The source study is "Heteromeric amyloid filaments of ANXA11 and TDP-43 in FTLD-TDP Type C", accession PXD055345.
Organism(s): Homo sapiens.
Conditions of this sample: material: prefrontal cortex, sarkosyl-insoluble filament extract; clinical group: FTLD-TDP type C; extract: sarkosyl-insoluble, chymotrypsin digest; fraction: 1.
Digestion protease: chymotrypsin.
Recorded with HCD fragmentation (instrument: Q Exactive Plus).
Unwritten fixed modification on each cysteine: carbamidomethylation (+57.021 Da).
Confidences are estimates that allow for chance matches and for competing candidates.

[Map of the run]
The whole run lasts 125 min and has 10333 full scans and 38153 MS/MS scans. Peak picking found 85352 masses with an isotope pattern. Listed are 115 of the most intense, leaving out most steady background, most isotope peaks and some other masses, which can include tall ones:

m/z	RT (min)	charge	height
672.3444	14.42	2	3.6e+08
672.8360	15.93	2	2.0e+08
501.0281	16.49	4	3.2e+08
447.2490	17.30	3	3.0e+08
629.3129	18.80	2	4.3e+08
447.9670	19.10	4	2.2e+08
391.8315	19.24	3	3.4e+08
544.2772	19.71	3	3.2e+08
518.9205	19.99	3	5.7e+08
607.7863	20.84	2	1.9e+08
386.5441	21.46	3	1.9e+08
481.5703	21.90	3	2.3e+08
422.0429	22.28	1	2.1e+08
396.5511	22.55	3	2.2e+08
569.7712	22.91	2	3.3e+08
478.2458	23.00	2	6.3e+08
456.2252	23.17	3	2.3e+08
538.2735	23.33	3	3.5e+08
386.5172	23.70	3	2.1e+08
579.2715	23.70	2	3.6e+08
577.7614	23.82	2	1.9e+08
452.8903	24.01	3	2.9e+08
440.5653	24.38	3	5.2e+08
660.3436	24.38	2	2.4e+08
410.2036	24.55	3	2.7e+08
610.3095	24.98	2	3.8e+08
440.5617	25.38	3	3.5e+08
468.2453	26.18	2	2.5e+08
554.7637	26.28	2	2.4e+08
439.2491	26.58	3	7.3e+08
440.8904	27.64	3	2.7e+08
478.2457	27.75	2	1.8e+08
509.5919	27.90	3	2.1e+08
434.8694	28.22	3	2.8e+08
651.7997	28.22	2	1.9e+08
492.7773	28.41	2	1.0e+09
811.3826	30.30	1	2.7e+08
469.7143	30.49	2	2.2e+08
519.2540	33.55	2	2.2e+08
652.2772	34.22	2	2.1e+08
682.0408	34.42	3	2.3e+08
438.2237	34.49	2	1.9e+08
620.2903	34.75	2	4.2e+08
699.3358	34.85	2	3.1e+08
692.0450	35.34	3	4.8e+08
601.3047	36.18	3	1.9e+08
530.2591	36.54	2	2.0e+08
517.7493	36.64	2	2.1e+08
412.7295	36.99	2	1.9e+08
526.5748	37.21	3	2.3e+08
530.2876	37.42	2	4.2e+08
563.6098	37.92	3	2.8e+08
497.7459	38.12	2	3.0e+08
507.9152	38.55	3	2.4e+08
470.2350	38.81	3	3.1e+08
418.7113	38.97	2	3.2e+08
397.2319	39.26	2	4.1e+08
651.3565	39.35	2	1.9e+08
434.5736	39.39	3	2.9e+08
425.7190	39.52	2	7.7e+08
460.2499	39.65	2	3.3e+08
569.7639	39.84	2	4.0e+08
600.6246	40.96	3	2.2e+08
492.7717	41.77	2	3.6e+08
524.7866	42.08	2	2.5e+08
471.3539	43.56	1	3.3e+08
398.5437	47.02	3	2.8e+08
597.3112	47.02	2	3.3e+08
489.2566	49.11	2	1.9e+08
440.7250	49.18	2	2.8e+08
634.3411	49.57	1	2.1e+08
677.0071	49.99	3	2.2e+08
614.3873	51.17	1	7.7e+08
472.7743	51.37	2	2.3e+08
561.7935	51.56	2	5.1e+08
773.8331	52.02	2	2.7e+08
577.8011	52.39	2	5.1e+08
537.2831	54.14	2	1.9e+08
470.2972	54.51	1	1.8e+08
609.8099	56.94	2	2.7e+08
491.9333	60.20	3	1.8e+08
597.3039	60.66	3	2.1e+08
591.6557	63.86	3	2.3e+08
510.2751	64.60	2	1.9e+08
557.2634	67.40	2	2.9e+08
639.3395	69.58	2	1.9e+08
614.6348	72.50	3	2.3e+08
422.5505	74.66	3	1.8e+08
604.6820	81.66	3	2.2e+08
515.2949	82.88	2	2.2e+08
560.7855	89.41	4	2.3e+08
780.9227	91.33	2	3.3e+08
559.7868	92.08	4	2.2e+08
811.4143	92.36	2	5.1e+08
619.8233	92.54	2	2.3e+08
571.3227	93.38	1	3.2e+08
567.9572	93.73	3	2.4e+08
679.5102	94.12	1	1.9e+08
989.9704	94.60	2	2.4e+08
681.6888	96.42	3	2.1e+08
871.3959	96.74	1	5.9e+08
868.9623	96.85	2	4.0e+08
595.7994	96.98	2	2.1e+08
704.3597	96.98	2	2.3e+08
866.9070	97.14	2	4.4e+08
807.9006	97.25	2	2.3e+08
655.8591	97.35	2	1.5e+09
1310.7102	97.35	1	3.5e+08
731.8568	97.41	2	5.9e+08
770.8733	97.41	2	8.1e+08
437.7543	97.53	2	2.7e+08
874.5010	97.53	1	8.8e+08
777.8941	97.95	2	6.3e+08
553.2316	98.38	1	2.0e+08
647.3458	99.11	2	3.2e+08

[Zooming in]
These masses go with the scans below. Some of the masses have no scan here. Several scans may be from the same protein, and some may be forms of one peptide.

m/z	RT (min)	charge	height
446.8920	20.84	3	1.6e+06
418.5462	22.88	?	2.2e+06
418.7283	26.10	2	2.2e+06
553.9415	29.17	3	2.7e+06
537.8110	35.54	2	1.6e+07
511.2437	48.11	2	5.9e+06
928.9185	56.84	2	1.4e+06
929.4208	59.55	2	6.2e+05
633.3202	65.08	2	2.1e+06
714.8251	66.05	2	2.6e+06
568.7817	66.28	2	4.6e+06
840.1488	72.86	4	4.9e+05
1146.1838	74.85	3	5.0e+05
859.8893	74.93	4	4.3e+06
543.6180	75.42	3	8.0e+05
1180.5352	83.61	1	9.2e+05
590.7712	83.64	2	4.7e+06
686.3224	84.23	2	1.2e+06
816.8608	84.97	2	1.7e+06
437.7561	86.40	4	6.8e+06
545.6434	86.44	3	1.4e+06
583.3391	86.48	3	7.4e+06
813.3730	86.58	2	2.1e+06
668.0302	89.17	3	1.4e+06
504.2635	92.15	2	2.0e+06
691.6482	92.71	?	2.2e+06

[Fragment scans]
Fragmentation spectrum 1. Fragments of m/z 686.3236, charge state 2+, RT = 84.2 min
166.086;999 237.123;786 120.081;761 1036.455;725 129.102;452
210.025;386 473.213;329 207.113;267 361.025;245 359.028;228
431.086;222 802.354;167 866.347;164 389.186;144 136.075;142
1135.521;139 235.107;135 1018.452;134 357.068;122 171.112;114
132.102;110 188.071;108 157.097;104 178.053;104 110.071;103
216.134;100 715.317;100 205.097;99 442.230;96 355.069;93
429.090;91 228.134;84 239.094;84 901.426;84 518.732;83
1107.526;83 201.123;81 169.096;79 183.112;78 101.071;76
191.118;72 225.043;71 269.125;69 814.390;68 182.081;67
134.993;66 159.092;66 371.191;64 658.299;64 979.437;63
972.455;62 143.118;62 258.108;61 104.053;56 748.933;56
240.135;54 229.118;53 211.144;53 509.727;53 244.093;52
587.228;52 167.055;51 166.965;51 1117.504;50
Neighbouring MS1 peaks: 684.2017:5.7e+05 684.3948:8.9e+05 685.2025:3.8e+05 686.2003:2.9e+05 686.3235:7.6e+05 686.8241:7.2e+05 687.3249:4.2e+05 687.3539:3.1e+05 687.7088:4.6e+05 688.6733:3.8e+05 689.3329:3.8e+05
Best hit: SFSKN[Deamidated]GEDLGVAF
Assignment confidence: high
Matched peaks: imm F (120.081), int(GV-CO) (129.102), int(LG-CO) (143.118), int(GV) (157.097), y1 (166.086), int(LG) (171.112), int(DL-CO) (201.123), a2 (207.113), int(SK) (216.134), int(GVA) (228.134), int(DL) (229.118), b2 (235.107), y2 (237.123), b10-H2O^2 (509.727), b10^2 (518.732), b8 (866.347), b9 (979.437), b10-H2O (1018.452), b10 (1036.455), a11 (1107.526), b11-H2O (1117.504), b11 (1135.521)

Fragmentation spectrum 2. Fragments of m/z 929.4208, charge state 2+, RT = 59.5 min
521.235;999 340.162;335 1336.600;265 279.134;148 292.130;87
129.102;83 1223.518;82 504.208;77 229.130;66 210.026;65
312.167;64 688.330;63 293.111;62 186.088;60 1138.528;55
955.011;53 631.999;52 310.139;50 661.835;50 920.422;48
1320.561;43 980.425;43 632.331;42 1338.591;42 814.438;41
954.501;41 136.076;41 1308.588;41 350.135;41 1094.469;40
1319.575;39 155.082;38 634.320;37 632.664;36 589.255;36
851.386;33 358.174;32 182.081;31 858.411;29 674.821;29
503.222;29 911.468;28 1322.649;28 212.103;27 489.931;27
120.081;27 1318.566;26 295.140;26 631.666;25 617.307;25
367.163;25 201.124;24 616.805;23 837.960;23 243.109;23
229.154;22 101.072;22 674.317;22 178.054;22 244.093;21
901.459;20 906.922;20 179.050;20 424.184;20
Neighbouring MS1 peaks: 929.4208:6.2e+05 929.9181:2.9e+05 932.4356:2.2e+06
Best hit: KSGNSDVYENEIPGGQY picked at isotope +1
Assignment confidence: high
Matched peaks: imm Q (101.072), imm Y (136.076), int(PG) (155.082), y1 (182.081), int(GQ) (186.088), int(PGG) (212.103), int(GGQ) (243.109), int(EN) (244.093), y2-H2O (292.130), y2-NH3 (293.111), y2 (310.139), int(PGGQ) (340.162), y3-NH3 (350.135), y3 (367.163), y4 (424.184), y5-NH3 (504.208), y5 (521.235), b6 (589.255), y6 (634.320), b7 (688.330), b8 (851.386), prec-NH3^2 (920.422), b9 (980.425), b10 (1094.469), b11 (1223.518), b12-H2O (1318.566), b12-NH3 (1319.575), b12 (1336.600)

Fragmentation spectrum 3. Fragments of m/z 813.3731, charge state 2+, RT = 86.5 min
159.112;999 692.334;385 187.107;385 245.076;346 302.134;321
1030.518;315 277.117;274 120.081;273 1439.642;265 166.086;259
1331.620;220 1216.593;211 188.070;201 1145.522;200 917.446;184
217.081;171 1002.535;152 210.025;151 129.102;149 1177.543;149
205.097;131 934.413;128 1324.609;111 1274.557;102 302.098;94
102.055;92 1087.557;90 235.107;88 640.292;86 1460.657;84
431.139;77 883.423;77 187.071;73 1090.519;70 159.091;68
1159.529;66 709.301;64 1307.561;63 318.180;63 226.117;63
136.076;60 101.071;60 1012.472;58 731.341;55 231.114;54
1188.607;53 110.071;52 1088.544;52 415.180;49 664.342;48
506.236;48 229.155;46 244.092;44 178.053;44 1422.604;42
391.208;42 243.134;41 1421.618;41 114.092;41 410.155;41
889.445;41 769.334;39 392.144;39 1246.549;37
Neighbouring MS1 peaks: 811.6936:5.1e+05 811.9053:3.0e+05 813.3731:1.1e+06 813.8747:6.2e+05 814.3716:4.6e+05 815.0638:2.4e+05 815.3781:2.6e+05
Best hit: SVDFSRPQLGEDEF
Assignment confidence: very high
Matched peaks: imm Q (101.071), imm E (102.055), imm F (120.081), a2 (159.112), y1 (166.086), int(GE) (187.071), b2 (187.107), int(ED-CO) (217.081), int(PQ) (226.117), int(FS) (235.107), int(ED) (245.076), y2-H2O (277.117), int(GED) (302.098), b3 (302.134), int(FSR) (391.208), y3-H2O (392.144), y3 (410.155), int(LGED) (415.180), int(GEDE) (431.139), int(DFSR) (506.236), int(PQLGED) (640.292), a6 (664.342), b6 (692.334), y6 (709.301), a8 (889.445), b8 (917.446), y8 (934.413), b10 (1087.557), y9 (1090.519), y10-H2O (1159.529), y10 (1177.543), b11 (1216.593), y11 (1324.609), b12 (1331.620), y12-H2O (1421.618), y12-NH3 (1422.604), y12 (1439.642), b13 (1460.657)

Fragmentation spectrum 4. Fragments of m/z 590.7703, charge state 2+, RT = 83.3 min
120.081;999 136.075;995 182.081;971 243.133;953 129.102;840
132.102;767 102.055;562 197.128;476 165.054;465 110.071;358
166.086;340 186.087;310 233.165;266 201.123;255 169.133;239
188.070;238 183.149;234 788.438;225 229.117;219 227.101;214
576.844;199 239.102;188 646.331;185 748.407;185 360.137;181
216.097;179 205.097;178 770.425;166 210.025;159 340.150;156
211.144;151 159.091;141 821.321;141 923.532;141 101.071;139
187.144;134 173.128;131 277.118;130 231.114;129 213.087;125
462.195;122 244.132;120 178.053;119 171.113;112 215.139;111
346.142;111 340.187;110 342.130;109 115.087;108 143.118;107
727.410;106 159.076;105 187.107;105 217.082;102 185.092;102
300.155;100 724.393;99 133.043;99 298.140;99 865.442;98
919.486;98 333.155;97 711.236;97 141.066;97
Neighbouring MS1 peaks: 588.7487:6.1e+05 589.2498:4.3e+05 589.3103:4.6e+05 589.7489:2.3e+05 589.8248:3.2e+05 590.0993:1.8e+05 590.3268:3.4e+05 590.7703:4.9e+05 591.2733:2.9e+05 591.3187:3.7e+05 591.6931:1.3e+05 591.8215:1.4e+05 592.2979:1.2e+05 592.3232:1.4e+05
Best hit: ANFETEEVEL
Assignment confidence: very high
Matched peaks: imm E (102.055), imm F (120.081), y1 (132.102), b2 (186.087), y2-H2O (243.133), b3 (333.155), int(ETE-H2O) (342.130), int(ETE) (360.137), b4 (462.195), b7 (821.321)

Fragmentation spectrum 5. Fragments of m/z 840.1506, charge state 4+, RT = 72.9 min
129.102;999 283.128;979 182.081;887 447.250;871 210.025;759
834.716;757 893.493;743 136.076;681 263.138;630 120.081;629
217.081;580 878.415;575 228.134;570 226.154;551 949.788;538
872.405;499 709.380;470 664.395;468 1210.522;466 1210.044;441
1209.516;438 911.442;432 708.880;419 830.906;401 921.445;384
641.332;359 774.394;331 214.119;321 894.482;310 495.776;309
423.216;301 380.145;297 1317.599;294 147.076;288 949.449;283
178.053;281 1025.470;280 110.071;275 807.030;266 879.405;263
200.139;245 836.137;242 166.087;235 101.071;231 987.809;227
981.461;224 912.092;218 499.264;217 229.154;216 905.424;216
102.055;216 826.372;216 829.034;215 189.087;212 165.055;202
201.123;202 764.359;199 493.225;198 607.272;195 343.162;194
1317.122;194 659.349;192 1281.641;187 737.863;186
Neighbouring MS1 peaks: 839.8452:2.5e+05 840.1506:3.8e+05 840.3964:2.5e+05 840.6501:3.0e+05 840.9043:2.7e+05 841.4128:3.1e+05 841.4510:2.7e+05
Best hit: HSRSKSPLPPEEEAKDEEEDQTLVNLDTY picked at isotope +1
Assignment confidence: high
Matched peaks: imm Q (101.071), imm E (102.055), imm H (110.071), imm Y (136.076), y1 (182.081), y2 (283.128), int(NLD) (343.162), y3-H2O (380.145), b8^2 (447.250), y4-H2O (493.225), b9^2 (495.776), y5-H2O (607.272), b13^2 (737.863), b20^3 (764.359), b21^3 (807.030), b23^3 (878.415), b8 (893.493), b24^3 (911.442), y8-NH3 (921.445), b25^3 (949.449), b25^3 M+1 (949.788), b27^3 (1025.470), b21^2 (1210.044), b23^2 (1317.122)

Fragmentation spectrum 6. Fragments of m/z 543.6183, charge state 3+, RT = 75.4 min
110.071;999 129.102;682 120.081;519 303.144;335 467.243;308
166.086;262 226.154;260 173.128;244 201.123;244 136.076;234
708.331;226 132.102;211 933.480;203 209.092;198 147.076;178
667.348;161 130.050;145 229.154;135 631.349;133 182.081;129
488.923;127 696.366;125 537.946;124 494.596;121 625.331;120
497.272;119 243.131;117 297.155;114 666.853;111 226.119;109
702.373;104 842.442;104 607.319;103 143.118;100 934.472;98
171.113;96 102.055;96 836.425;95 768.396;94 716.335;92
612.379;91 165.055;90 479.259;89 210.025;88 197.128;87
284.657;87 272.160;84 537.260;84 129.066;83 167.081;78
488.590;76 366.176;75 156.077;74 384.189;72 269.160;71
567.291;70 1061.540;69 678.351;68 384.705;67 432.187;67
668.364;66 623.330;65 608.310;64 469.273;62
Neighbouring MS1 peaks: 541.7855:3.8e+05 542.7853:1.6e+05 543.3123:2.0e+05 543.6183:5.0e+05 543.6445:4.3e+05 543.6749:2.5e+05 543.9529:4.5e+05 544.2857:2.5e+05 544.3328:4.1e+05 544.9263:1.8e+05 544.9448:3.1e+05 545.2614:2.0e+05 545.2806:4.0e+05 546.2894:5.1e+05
Best hit: KN[Ammonia-loss]ASLAGAPKYIEHF
Assignment confidence: moderate
Matched peaks: imm E (102.055), imm H (110.071), imm F (120.081), int(AG) (129.066), imm Y (136.076), y1 (166.086), int(SL-CO) (173.128), int(SL) (201.123), b2-NH3 (209.092), b2 (226.119), int(PK) (226.154), int(IE) (243.131), a3 (269.160), int(ASL) (272.160), b6^2 (284.657), b3 (297.155), y2 (303.144), b4-H2O (366.176), b4 (384.189), y3 (432.187), y7^2 (467.243), a5 (469.273), b5-H2O (479.259), b5 (497.272), prec-NH3^3 (537.946), b7-H2O (607.319), b7-NH3 (608.310), y11^2 (623.330), b7 (625.331), y12^2 (666.853), y12^2 M+1 (667.348), b8-H2O (678.351), b8 (696.366), y13^2 (702.373), y5 (708.331), y6 (836.425), y7 (933.480), y9 (1061.540)

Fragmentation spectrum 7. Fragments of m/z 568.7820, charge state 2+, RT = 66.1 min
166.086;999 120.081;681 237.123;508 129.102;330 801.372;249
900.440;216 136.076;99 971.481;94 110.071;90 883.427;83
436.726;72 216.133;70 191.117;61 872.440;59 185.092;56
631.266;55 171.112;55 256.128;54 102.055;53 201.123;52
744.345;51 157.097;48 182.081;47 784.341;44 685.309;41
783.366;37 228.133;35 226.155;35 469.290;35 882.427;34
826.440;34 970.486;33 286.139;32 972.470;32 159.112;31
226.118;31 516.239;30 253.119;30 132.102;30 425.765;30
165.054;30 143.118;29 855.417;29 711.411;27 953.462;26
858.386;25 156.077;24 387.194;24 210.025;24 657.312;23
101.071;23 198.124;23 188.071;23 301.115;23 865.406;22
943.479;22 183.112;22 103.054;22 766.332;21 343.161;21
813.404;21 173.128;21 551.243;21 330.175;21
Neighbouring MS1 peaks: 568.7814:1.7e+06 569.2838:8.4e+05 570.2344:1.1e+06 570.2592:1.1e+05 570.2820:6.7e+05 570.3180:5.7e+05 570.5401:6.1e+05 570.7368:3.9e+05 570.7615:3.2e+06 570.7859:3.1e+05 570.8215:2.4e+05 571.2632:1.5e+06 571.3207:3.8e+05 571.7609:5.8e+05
Relative to scan 1, this peptide measures about 235.08 Da lighter. Recurring here: that scan's y1 and y2. Moved by the same mass: scan 1's b8 to 631.266 (b6 here), b9 to 744.345 (b7 here), b10 to 801.372 (b8 here), b11 to 900.440 (b9 here).
Best hit: SKNGEDLGVAF
Assignment confidence: very high
Matched peaks: imm E (102.055), imm F (120.081), int(GV-CO) (129.102), int(LG-CO) (143.118), int(GV) (157.097), y1 (166.086), int(LG) (171.112), b2-H2O (198.124), b2 (216.133), int(GVA) (228.133), y2 (237.123), int(DLG) (286.139), int(NGE) (301.115), b3 (330.175), b4 (387.194), b5 (516.239), b6 (631.266), b7 (744.345), b8-H2O (783.366), b8-NH3 (784.341), b8 (801.372), a9 (872.440), b9-H2O (882.427), b9 (900.440), a10 (943.479), b10-H2O (953.462), b10 (971.481)

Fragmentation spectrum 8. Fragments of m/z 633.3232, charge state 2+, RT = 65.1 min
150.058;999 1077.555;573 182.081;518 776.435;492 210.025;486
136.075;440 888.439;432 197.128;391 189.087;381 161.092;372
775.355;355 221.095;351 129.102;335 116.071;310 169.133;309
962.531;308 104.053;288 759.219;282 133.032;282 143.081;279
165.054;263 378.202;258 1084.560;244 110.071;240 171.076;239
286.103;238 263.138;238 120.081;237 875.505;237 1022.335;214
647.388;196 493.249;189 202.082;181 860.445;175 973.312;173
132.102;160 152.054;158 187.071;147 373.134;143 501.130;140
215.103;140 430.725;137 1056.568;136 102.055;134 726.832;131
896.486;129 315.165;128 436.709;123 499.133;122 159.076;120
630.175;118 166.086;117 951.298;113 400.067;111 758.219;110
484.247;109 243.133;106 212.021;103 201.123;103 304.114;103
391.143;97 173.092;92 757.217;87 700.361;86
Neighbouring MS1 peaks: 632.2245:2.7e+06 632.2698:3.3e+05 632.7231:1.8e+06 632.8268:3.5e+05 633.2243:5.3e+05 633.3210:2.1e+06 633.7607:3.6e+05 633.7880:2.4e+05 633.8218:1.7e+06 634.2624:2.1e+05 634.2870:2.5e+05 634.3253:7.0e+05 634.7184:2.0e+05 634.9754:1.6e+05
Best hit: STDSVERLPVY
Assignment confidence: very high
Matched peaks: imm E (102.055), imm Y (136.075), a2 (161.092), b2-H2O (171.076), y1 (182.081), b2 (189.087), y2-H2O (263.138), b3-H2O (286.103), b3 (304.114), b4-H2O (373.134), y3 (378.202), b4 (391.143), b9-H2O^2 (484.247), b9^2 (493.249), y5 (647.388), b7 (775.355), y6 (776.435), a8 (860.445), y7 (875.505), b8 (888.439), y8 (962.531), a10 (1056.568), y9 (1077.555), b10 (1084.560)

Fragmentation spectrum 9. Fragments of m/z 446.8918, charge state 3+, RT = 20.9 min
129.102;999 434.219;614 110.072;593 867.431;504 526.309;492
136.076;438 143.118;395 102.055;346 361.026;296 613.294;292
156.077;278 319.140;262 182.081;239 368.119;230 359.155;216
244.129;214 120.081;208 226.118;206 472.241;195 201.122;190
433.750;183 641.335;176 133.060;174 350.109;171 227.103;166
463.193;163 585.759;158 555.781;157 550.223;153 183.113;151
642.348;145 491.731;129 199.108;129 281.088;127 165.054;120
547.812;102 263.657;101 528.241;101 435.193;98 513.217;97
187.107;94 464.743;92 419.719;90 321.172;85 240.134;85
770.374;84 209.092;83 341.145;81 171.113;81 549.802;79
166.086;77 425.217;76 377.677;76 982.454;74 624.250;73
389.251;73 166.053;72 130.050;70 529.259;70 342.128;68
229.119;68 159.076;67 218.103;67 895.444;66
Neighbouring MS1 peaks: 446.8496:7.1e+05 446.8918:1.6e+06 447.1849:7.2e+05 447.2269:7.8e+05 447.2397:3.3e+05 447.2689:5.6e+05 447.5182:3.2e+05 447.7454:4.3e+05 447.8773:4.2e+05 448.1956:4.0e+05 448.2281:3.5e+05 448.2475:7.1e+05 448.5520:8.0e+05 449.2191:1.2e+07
Best hit: LDKDPEDHRTL
Assignment confidence: very high
Matched peaks: imm E (102.055), imm H (110.072), a2 (201.122), b2 (229.119), y4^2 (263.657), y5^2 (321.172), int(DPE) (342.128), int(DKD) (359.155), y3 (389.251), y7-H2O^2 (425.217), y7^2 (434.219), b4 (472.241), y8^2 (491.731), y4 (526.309), y9^2 (555.781), y10^2 (613.294), y5 (641.335), y6 (770.374), y7 (867.431), y8 (982.454)

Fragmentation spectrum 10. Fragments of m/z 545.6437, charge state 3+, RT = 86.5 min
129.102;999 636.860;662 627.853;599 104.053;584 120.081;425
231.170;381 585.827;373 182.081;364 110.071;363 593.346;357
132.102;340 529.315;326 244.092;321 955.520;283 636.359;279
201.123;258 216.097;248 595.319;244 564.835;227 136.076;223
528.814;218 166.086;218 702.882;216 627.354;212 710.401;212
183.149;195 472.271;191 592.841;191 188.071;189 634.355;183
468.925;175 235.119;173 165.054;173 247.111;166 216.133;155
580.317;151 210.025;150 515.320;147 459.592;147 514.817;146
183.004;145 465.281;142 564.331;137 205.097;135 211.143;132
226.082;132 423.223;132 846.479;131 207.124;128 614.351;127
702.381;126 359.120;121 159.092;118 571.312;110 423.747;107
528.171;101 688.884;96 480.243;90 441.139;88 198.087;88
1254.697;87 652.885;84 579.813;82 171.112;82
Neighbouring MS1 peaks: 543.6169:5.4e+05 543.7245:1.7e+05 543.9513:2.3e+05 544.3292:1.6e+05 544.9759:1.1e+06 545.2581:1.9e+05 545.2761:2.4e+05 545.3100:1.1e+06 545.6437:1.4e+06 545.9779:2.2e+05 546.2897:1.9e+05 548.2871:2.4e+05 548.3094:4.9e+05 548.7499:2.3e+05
Best hit: SKDSLADRALLPHVL
Assignment confidence: high
Matched peaks: imm H (110.071), y1 (132.102), b3^2 (166.086), b2 (216.133), y2 (231.170), y4 (465.281), b11^2 (585.827), b12^2 (634.355), y12^2 (652.885), b13^2 (702.882), y13^2 (710.401)

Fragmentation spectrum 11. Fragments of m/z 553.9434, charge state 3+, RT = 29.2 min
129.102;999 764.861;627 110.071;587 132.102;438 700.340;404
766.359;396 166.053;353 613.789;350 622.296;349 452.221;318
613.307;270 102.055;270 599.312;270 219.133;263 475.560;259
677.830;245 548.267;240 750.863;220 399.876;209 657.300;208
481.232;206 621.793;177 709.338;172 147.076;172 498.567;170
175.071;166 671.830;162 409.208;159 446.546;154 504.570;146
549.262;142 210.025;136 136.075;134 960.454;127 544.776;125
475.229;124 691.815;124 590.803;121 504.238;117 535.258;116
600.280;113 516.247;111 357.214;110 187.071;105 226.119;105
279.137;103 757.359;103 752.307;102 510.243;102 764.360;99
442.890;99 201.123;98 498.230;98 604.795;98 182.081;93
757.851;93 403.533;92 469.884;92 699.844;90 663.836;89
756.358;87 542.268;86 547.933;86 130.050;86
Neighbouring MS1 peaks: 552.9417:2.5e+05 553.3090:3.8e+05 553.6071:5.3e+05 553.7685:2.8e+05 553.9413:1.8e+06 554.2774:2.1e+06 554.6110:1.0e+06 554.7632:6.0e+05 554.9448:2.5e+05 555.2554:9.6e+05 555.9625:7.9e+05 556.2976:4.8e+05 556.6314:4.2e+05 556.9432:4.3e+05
Best hit: KNAMRATVESHESSL
Assignment confidence: very high
Matched peaks: imm E (102.055), imm H (110.071), y1 (132.102), y2-H2O (201.123), y2 (219.133), b2-NH3 (226.119), b10^2 (544.776), prec-H2O^3 (547.933), prec-NH3^3 (548.267), b11-NH3^2 (604.795), b11^2 (613.307), b12^2 (677.830), y13-H2O^2 (700.340), y13^2 (709.338), y14-H2O^2 (757.359), y14-NH3^2 (757.851), b14^2 (764.861), y14^2 (766.359)

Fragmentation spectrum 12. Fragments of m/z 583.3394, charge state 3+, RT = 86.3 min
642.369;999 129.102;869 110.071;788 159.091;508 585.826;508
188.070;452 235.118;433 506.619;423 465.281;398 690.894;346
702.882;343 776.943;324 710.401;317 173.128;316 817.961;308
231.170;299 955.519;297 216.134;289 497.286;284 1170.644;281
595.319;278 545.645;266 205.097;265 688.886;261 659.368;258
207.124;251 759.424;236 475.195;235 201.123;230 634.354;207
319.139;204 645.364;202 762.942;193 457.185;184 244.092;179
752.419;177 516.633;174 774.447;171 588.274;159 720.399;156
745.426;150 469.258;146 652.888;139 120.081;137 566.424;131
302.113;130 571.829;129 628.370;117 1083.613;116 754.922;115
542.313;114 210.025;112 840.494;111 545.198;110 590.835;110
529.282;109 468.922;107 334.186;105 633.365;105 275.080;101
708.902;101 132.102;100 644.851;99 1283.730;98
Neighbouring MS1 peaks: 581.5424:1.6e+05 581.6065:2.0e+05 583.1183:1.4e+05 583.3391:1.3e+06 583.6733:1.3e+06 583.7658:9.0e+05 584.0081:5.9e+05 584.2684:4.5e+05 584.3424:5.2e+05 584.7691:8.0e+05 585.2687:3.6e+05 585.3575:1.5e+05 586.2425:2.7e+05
Against scan 10, the neutral mass is about 113.09 Da heavier. The peaks in common include that scan's y1, y2, y4, y12^2 and y13^2. Shifted by that mass, divided by the ion's charge: that scan's b11^2 to 642.369 (b12^2 here), b12^2 to 690.894 (b13^2 here), b13^2 to 759.424 (b14^2 here).
Best hit: ISKDSLADRALLPHVL
Assignment confidence: very high
Matched peaks: imm H (110.071), y1 (132.102), a2 (173.128), b2 (201.123), y2 (231.170), int(PHV) (334.186), y4 (465.281), y14^3 (516.633), b10^2 (529.282), y15^3 (545.645), b11^2 (585.826), b12-H2O^2 (633.365), b12^2 (642.369), y12^2 (652.888), b13^2 (690.894), y13^2 (710.401), b14^2 (759.424), y14^2 (774.447), y15^2 (817.961), b11 (1170.644), b12 (1283.730)

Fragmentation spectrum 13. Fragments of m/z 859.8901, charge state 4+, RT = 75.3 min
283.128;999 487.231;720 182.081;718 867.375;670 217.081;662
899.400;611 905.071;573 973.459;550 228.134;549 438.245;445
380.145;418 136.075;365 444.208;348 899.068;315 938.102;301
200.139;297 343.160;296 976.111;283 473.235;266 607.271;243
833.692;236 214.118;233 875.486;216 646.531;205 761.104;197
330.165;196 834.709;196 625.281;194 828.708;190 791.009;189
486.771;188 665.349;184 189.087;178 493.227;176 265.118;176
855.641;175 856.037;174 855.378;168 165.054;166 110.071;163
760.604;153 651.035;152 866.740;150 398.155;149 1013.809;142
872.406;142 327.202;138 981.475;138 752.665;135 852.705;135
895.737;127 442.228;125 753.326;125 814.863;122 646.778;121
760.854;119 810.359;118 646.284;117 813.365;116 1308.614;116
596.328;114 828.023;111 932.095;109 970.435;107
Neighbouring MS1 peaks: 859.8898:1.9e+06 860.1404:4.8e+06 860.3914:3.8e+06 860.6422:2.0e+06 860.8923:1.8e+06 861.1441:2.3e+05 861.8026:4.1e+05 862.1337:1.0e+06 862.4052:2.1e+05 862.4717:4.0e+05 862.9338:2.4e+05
Best hit: HSRSKS[Phospho]PLPPEEEAKDEEEDQTLVNLDTY
Assignment confidence: high
Matched peaks: imm H (110.071), imm Y (136.075), y1 (182.081), int(DT-CO) (189.087), int(AK) (200.139), int(VN) (214.118), int(DT) (217.081), int(NL) (228.134), y2-H2O (265.118), y2 (283.128), int(LVN) (327.202), int(LDT) (330.165), int(NLD) (343.160), y3-H2O (380.145), y3 (398.155), b8-H3PO4^2 (438.245), int(VNLD) (442.228), int(EAKD) (444.208), b9-H3PO4^2 (486.771), b8^2 (487.231), y4-H2O (493.227), b5 (596.328), y5-H2O (607.271), y5 (625.281), b6-H3PO4 (665.349), b19^3 (752.665), b20^3 (791.009), b14^2 (813.365), b21^3 (833.692), prec-H2O^4 (855.378), prec-NH3^4 (855.641), b22^3 (867.375), b8-H3PO4 (875.486), b23^3 (905.071), b24^3 (938.102), b8 (973.459), b25^3 (976.111), b26^3 (1013.809)

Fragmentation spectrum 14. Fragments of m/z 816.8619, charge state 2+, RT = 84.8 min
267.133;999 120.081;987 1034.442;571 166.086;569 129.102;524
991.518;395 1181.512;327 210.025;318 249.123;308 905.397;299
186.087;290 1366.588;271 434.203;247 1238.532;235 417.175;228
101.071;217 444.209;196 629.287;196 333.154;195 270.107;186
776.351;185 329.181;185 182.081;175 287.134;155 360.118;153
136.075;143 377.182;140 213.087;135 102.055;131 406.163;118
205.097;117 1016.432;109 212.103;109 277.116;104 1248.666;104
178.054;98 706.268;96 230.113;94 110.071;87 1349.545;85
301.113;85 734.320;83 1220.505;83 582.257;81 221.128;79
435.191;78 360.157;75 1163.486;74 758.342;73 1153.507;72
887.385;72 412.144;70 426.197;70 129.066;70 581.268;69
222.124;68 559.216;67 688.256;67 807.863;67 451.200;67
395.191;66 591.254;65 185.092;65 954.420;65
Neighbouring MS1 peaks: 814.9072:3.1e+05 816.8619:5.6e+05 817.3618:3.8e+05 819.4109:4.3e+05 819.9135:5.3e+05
Best hit: KAEN[Deamidated]GQFEEFGQTF
Assignment confidence: very high
Matched peaks: imm Q (101.071), imm E (102.055), imm F (120.081), y1 (166.086), int(GQ) (186.087), int(FG) (205.097), int(QT-H2O) (212.103), int(QT) (230.113), y2-H2O (249.123), y2 (267.133), int(FE) (277.116), int(GQT) (287.134), int(N[Deamidated]GQ) (301.113), b3 (329.181), int(GQF) (333.154), y3-H2O (377.182), y3 (395.191), int(FEE) (406.163), b4-H2O (426.197), y4-H2O (434.203), y4-NH3 (435.191), b4 (444.209), y5-H2O (581.268), y5-NH3 (582.257), b10^2 (591.254), b6 (629.287), b13^2 (734.320), b7-H2O (758.342), b7 (776.351), b8-H2O (887.385), b8 (905.397), b9-H2O (1016.432), b9 (1034.442), a10 (1153.507), b10 (1181.512), b11 (1238.532), b12 (1366.588)

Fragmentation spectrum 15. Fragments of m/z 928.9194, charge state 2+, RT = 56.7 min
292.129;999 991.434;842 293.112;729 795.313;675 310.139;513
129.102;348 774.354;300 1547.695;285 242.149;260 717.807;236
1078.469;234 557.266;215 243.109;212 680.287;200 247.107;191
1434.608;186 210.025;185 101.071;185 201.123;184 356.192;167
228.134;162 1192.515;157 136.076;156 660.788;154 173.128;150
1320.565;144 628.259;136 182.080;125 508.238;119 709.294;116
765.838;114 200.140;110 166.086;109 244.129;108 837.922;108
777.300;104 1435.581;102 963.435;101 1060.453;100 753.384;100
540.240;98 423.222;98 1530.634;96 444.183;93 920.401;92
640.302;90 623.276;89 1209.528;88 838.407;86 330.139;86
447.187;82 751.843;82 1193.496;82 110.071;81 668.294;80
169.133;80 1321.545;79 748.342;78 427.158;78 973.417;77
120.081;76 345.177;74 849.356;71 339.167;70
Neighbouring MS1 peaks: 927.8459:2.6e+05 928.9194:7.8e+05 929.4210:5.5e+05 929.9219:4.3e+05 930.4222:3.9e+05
Best hit: KDTYGDDPVSNQNIQY
Assignment confidence: very high
Matched peaks: imm Q (101.071), imm Y (136.076), y1 (182.080), int(NI-CO) (200.140), int(NI) (228.134), int(IQ) (242.149), int(NQ) (243.109), b2 (244.129), y2-H2O (292.129), y2-NH3 (293.112), y2 (310.139), int(SNQ) (330.139), b3 (345.177), int(QNI) (356.192), y3 (423.222), int(SNQN) (444.183), b4 (508.238), int(PVSNQN) (640.302), b12^2 (660.788), b6 (680.287), b13-NH3^2 (709.294), b13^2 (717.807), b14-NH3^2 (765.838), b14^2 (774.354), b7-H2O (777.300), b7 (795.313), prec-NH3^2 (920.401), a9 (963.435), b9-H2O (973.417), b9 (991.434), b10-H2O (1060.453), b10 (1078.469), b11 (1192.515), b12 (1320.565), b13 (1434.608), b14 (1547.695)

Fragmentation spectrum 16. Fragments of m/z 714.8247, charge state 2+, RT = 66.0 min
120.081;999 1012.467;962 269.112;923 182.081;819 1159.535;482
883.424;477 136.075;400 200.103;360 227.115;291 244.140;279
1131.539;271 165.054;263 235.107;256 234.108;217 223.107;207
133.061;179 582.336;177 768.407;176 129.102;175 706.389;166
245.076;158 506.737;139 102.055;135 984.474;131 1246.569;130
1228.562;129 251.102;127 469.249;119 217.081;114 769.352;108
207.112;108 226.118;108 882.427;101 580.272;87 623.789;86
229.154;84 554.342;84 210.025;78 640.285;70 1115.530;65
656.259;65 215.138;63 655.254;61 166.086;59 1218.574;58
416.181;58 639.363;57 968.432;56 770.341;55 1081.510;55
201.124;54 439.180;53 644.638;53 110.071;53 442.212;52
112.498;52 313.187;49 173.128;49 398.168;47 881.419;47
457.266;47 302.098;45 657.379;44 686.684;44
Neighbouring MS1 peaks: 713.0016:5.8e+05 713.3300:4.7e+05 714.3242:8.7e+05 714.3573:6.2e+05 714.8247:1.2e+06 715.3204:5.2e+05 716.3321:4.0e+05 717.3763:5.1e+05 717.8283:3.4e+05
Best hit: SRPQLGEDEFSY picked at isotope +1
Assignment confidence: very high
Matched peaks: imm E (102.055), imm F (120.081), imm Y (136.075), y1 (182.081), int(FS-CO) (207.112), int(ED-CO) (217.081), int(PQ) (226.118), b2-NH3 (227.115), int(FS) (235.107), b2 (244.140), int(ED) (245.076), y2-H2O (251.102), y2 (269.112), int(GED) (302.098), y3-H2O (398.168), y3 (416.181), b8^2 (442.212), b4 (469.249), b9^2 (506.737), a5 (554.342), b10^2 (580.272), b5 (582.336), b11^2 (623.789), b8 (883.424), a9 (984.474), b9 (1012.467), a10 (1131.539), b10 (1159.535), a11 (1218.574), b11-H2O (1228.562), b11 (1246.569)

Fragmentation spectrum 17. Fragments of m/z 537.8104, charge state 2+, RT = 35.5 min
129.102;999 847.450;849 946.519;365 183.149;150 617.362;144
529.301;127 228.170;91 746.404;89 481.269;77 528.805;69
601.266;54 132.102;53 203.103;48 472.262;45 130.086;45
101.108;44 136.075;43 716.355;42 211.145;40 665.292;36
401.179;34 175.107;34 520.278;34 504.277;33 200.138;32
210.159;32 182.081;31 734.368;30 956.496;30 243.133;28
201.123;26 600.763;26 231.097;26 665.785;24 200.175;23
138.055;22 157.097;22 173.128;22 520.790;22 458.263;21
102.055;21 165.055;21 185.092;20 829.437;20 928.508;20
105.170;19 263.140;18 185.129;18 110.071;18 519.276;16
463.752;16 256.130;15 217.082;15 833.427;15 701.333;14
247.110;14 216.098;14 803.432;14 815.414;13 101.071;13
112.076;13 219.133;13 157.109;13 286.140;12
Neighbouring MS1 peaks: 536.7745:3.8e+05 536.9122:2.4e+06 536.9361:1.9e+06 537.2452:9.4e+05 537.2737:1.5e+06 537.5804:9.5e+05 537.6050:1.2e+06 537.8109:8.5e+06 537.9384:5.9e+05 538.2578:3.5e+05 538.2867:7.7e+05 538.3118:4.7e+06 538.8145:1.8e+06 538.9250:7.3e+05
Best hit: KVTELRSEL
Assignment confidence: very high
Matched peaks: a1 (101.108), imm E (102.055), y1 (132.102), int(VT-CO) (173.128), a2 (200.175), int(VT) (201.123), int(TE-CO) (203.103), b2-H2O (210.159), b2-NH3 (211.145), int(SE) (217.082), b2 (228.170), int(TE) (231.097), y2-H2O (243.133), b4 (458.263), b8-NH3^2 (463.752), b8^2 (472.262), y4 (504.277), prec-H2O^2 (528.805), prec-NH3^2 (529.301), y5 (617.362), y6 (746.404), y7-H2O (829.437), y7 (847.450), y8-H2O (928.508), y8 (946.519)

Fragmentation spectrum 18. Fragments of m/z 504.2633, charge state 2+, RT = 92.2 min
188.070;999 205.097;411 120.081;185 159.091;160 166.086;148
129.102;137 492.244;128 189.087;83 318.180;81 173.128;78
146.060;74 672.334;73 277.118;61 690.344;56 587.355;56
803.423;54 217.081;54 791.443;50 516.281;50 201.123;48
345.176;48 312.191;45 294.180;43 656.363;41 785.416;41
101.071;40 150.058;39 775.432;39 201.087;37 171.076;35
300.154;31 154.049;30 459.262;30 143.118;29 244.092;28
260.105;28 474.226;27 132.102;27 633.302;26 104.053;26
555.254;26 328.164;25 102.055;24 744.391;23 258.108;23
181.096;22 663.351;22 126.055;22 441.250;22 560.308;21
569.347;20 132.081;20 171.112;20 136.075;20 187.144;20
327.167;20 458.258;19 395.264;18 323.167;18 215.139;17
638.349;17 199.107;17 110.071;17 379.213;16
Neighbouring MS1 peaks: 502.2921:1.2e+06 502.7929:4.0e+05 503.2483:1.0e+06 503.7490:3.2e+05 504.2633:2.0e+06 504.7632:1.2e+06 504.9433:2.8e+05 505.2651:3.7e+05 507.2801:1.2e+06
Best hit: SEKFPTLW
Assignment confidence: very high
Matched peaks: imm E (102.055), imm F (120.081), imm W (159.091), a2 (189.087), y1 (205.097), b2 (217.081), int(PTL-H2O) (294.180), int(PTL) (312.191), y2 (318.180), b3-H2O (327.167), b3 (345.176), int(FPTL) (459.262), b4 (492.244), y4 (516.281), y5 (663.351), b6-H2O (672.334), b6 (690.344), a7 (775.432), b7-H2O (785.416), y6 (791.443), b7 (803.423)

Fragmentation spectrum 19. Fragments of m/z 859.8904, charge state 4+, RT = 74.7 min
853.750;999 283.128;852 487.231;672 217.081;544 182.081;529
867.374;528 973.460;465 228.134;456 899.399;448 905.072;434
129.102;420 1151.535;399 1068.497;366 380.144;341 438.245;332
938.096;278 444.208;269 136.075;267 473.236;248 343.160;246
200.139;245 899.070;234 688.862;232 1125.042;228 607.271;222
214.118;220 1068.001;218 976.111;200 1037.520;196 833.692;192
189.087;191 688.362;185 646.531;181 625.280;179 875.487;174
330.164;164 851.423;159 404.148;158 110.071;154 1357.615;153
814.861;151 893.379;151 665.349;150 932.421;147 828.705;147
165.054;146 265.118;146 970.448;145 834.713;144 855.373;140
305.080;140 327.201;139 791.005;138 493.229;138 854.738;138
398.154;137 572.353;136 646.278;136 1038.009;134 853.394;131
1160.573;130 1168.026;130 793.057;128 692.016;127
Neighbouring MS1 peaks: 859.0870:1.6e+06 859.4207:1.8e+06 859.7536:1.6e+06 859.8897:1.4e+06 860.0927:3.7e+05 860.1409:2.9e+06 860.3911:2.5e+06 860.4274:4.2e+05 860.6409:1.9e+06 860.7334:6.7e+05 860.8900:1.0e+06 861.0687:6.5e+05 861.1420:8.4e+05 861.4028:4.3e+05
Same precursor as scan 13. Shared peaks include scan 13's b22^3, b23^3, b24^3, b25^3, y1, y2, y3 and y5.
Best hit: HSRSKS[Phospho]PLPPEEEAKDEEEDQTLVNLDTY
Assignment confidence: low
Alternatives: HS[Phospho]RSKSPLPPEEEAKDEEEDQTLVNLDTY [very low]; HSRS[Phospho]KSPLPPEEEAKDEEEDQTLVNLDTY [very low]
Matched peaks (first sequence): imm H (110.071), imm Y (136.075), y1 (182.081), int(DT-CO) (189.087), int(AK) (200.139), int(VN) (214.118), int(DT) (217.081), int(NL) (228.134), y2-H2O (265.118), y2 (283.128), int(LVN) (327.201), int(LDT) (330.164), int(NLD) (343.160), y3-H2O (380.144), y3 (398.154), b8-H3PO4^2 (438.245), int(EAKD) (444.208), b8^2 (487.231), y4-H2O (493.229), y5-H2O (607.271), y5 (625.280), b6-H3PO4 (665.349), b20^3 (791.005), b21^3 (833.692), b22^3 (867.374), b8-H3PO4 (875.487), b23^3 (905.072), b24^3 (938.096), b8 (973.460), b25^3 (976.111)

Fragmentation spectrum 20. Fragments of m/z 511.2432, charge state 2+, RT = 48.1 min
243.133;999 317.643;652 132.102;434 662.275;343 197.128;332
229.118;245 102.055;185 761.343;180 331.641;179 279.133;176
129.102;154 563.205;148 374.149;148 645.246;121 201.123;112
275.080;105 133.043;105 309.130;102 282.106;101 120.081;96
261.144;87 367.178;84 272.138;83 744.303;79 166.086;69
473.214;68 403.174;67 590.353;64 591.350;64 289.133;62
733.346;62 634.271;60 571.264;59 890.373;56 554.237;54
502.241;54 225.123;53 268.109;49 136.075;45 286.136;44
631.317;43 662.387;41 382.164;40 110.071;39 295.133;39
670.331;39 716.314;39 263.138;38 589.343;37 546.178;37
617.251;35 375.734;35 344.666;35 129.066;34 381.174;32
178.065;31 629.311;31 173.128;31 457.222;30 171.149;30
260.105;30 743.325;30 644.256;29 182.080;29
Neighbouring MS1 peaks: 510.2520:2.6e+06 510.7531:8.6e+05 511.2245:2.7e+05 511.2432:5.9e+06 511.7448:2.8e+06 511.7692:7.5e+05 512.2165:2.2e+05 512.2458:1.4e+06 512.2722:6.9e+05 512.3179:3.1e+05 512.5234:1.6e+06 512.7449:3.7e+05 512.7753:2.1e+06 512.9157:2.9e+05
Best hit: CKNCVVEL
Assignment confidence: very high
Matched peaks: imm E (102.055), y1 (132.102), a1 (133.043), int(VE-CO) (201.123), int(VE) (229.118), y2-H2O (243.133), int(CV) (260.105), y2 (261.144), int(NC) (275.080), b4^2 (282.106), b2 (289.133), b5^2 (331.641), int(NCV) (374.149), b6^2 (381.174), b3 (403.174), int(NCVV) (473.214), prec-H2O^2 (502.241), b4-NH3 (546.178), b4 (563.205), b5-NH3 (645.246), b5 (662.275), y6 (733.346), b6-H2O (743.325), b6 (761.343)

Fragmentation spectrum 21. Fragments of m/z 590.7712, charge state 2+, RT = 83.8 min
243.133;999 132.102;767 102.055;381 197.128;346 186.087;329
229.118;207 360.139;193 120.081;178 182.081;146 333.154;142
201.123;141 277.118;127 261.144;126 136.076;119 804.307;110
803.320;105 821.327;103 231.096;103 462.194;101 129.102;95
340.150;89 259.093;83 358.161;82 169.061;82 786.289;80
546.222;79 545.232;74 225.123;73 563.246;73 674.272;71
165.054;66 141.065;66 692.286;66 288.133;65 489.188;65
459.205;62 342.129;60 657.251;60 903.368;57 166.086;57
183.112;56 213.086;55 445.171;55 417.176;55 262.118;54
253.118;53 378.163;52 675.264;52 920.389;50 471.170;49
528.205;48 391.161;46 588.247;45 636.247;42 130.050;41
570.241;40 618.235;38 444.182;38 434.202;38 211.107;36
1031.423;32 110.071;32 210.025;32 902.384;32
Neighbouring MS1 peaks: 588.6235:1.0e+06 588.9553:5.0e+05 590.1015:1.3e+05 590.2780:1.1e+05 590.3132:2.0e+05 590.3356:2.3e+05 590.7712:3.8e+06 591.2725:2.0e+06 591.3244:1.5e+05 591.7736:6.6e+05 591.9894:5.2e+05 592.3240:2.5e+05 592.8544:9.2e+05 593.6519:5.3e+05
The same precursor as scan 4. The peaks in common include scan 4's b2, b3, b4, b7 and y1.
Best hit: ANFETEEVEL
Assignment confidence: very high
Matched peaks: imm E (102.055), imm F (120.081), y1 (132.102), b2-NH3 (169.061), b2 (186.087), int(EV-CO) (201.123), int(EV-H2O) (211.107), int(ET-H2O) (213.086), int(EV) (229.118), int(ET) (231.096), y2-H2O (243.133), int(EE) (259.093), y2 (261.144), int(NF) (262.118), int(FE) (277.118), b3 (333.154), int(EEV-H2O) (340.150), int(ETE-H2O) (342.129), int(EEV) (358.161), int(ETE) (360.139), int(FET) (378.163), int(NFE) (391.161), a4 (434.202), b4-H2O (444.182), b4-NH3 (445.171), int(TEEV) (459.205), b4 (462.194), b5-H2O (545.232), b5-NH3 (546.222), b5 (563.246), b6-H2O (674.272), b6-NH3 (675.264), b6 (692.286), b7-H2O (803.320), b7-NH3 (804.307), b7 (821.327), b8-H2O (902.384), b8-NH3 (903.368), b8 (920.389), b9-H2O (1031.423)

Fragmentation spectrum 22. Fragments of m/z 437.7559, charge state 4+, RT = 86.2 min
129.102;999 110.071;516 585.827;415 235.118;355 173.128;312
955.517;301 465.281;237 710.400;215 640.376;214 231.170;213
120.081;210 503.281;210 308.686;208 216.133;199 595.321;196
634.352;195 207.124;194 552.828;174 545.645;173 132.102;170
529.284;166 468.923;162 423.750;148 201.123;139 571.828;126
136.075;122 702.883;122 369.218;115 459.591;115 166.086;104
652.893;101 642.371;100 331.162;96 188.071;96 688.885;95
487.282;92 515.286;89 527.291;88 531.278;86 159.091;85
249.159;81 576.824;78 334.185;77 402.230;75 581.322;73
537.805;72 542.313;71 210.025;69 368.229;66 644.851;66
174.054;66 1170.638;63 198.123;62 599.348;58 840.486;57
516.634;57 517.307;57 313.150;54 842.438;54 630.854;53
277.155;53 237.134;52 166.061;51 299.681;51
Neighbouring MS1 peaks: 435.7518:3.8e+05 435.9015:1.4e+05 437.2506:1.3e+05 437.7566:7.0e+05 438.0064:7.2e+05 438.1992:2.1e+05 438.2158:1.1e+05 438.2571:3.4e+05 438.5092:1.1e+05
The same neutral mass as scan 12, at another charge and at about the same time. Shared peaks include that scan's b12^2, y1, y2, y4, y12^2, y13^2, y14^3 and y15^3.
Best hit: ISKDSLADRALLPHVL
Assignment confidence: very high
Matched peaks: imm H (110.071), y1 (132.102), a2 (173.128), b2 (201.123), y2 (231.170), int(SKD-H2O) (313.150), int(SKD) (331.162), int(PHV) (334.185), y3 (368.229), y4 (465.281), a5 (503.281), y14^3 (516.634), y9^2 (517.307), b10^2 (529.284), b5 (531.278), y15^3 (545.645), y10^2 (552.828), b11-H2O^2 (576.824), b11^2 (585.827), b12^2 (642.371), y12^2 (652.893), y13^2 (710.400), b11 (1170.638)

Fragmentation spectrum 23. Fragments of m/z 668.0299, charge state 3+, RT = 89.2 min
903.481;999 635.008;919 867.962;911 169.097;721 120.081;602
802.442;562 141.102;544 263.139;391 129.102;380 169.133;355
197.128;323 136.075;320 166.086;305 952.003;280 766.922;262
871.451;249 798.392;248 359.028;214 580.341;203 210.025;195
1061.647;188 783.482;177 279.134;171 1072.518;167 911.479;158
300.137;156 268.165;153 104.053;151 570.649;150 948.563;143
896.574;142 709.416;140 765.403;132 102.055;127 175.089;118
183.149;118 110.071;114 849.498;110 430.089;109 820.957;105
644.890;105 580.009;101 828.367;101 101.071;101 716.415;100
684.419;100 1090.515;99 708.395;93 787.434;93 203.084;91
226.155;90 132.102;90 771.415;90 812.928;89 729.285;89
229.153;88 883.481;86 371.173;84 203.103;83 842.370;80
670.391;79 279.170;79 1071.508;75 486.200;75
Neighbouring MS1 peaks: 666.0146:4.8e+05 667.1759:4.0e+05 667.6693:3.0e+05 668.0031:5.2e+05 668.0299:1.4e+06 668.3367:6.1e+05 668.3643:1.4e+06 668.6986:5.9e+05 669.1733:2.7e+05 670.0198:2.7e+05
Best hit: VPAMADENIIVRKQGTIF
Assignment confidence: very high
Matched peaks: imm Q (101.071), imm E (102.055), imm M (104.053), imm F (120.081), int(PA-CO) (141.102), y1 (166.086), int(PA) (169.097), a2 (169.133), int(AM-CO) (175.089), b2 (197.128), int(AM) (203.084), b3 (268.165), y2 (279.170), int(PAM) (300.137), int(PAMA) (371.173), int(PAMAD) (486.200), y17^3 (635.008), y11^2 (644.890), y12^2 (709.416), y13^2 (766.922), y14^2 (802.442), y7 (849.498), y15^2 (867.962), y16^2 (903.481), y8 (948.563), y17^2 (952.003), y9 (1061.647)

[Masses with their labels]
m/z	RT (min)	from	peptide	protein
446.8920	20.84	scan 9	LDKDPEDHRTL	PDK2
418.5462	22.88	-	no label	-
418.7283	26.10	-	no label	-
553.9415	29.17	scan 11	KNAMRATVESHESSL	PDK2
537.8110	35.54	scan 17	KVTELRSEL	HNRNPUL2
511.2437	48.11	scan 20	CKNCVVEL	HNRNPUL2
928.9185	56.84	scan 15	KDTYGDDPVSNQNIQY	PDK2
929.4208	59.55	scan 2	KSGNSDVYENEIPGGQY picked at isotope +1	PC
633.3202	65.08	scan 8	STDSVERLPVY	PDK2
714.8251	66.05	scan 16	SRPQLGEDEFSY picked at isotope +1	HNRNPUL2
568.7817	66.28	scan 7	SKNGEDLGVAF	HNRNPUL2
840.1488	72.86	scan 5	HSRSKSPLPPEEEAKDEEEDQTLVNLDTY picked at isotope +1	HNRNPUL2
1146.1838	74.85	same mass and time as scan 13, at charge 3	HSRSKS[Phospho]PLPPEEEAKDEEEDQTLVNLDTY	HNRNPUL2
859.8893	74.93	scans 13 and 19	HSRSKS[Phospho]PLPPEEEAKDEEEDQTLVNLDTY	HNRNPUL2
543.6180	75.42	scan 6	KN[Ammonia-loss]ASLAGAPKYIEHF (uncertain)	PDK2, if the peptide is right
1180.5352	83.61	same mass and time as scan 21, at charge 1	ANFETEEVEL	HNRNPUL2
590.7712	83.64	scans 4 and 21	ANFETEEVEL	HNRNPUL2
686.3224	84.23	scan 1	SFSKN[Deamidated]GEDLGVAF	HNRNPUL2
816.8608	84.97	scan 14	KAEN[Deamidated]GQFEEFGQTF	HNRNPUL2
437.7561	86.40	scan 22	ISKDSLADRALLPHVL	HNRNPUL2
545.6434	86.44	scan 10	SKDSLADRALLPHVL	HNRNPUL2
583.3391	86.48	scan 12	ISKDSLADRALLPHVL	HNRNPUL2
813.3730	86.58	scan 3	SVDFSRPQLGEDEF	HNRNPUL2
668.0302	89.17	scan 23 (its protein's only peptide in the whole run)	VPAMADENIIVRKQGTIF	MCCC2 (rests on one peptide)
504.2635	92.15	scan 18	SEKFPTLW	HNRNPUL2
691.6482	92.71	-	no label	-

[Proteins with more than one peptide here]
- Scans 1, 3, 4, 5, 7, 10, 12, 13, 14, 16, 17, 18, 20, 21 and 22: 12 peptides of Heterogeneous nuclear ribonucleoprotein U-like protein 2 (HNRNPUL2, Q1KMD3). These scans cover residues 7-15, 223-251, 271-278, 319-334, 342-355, 365-387 and 389-412 of its 747 residues. Scan 19 may belong here too.
- Scans 8, 9, 11 and 15: 4 peptides of [Pyruvate dehydrogenase (acetyl-transferring)] kinase isozyme 2, mitochondrial (PDK2, Q15119). These scans cover residues 99-109, 138-153, 254-268 and 364-374 of its 407 residues. Scan 6 may belong here too.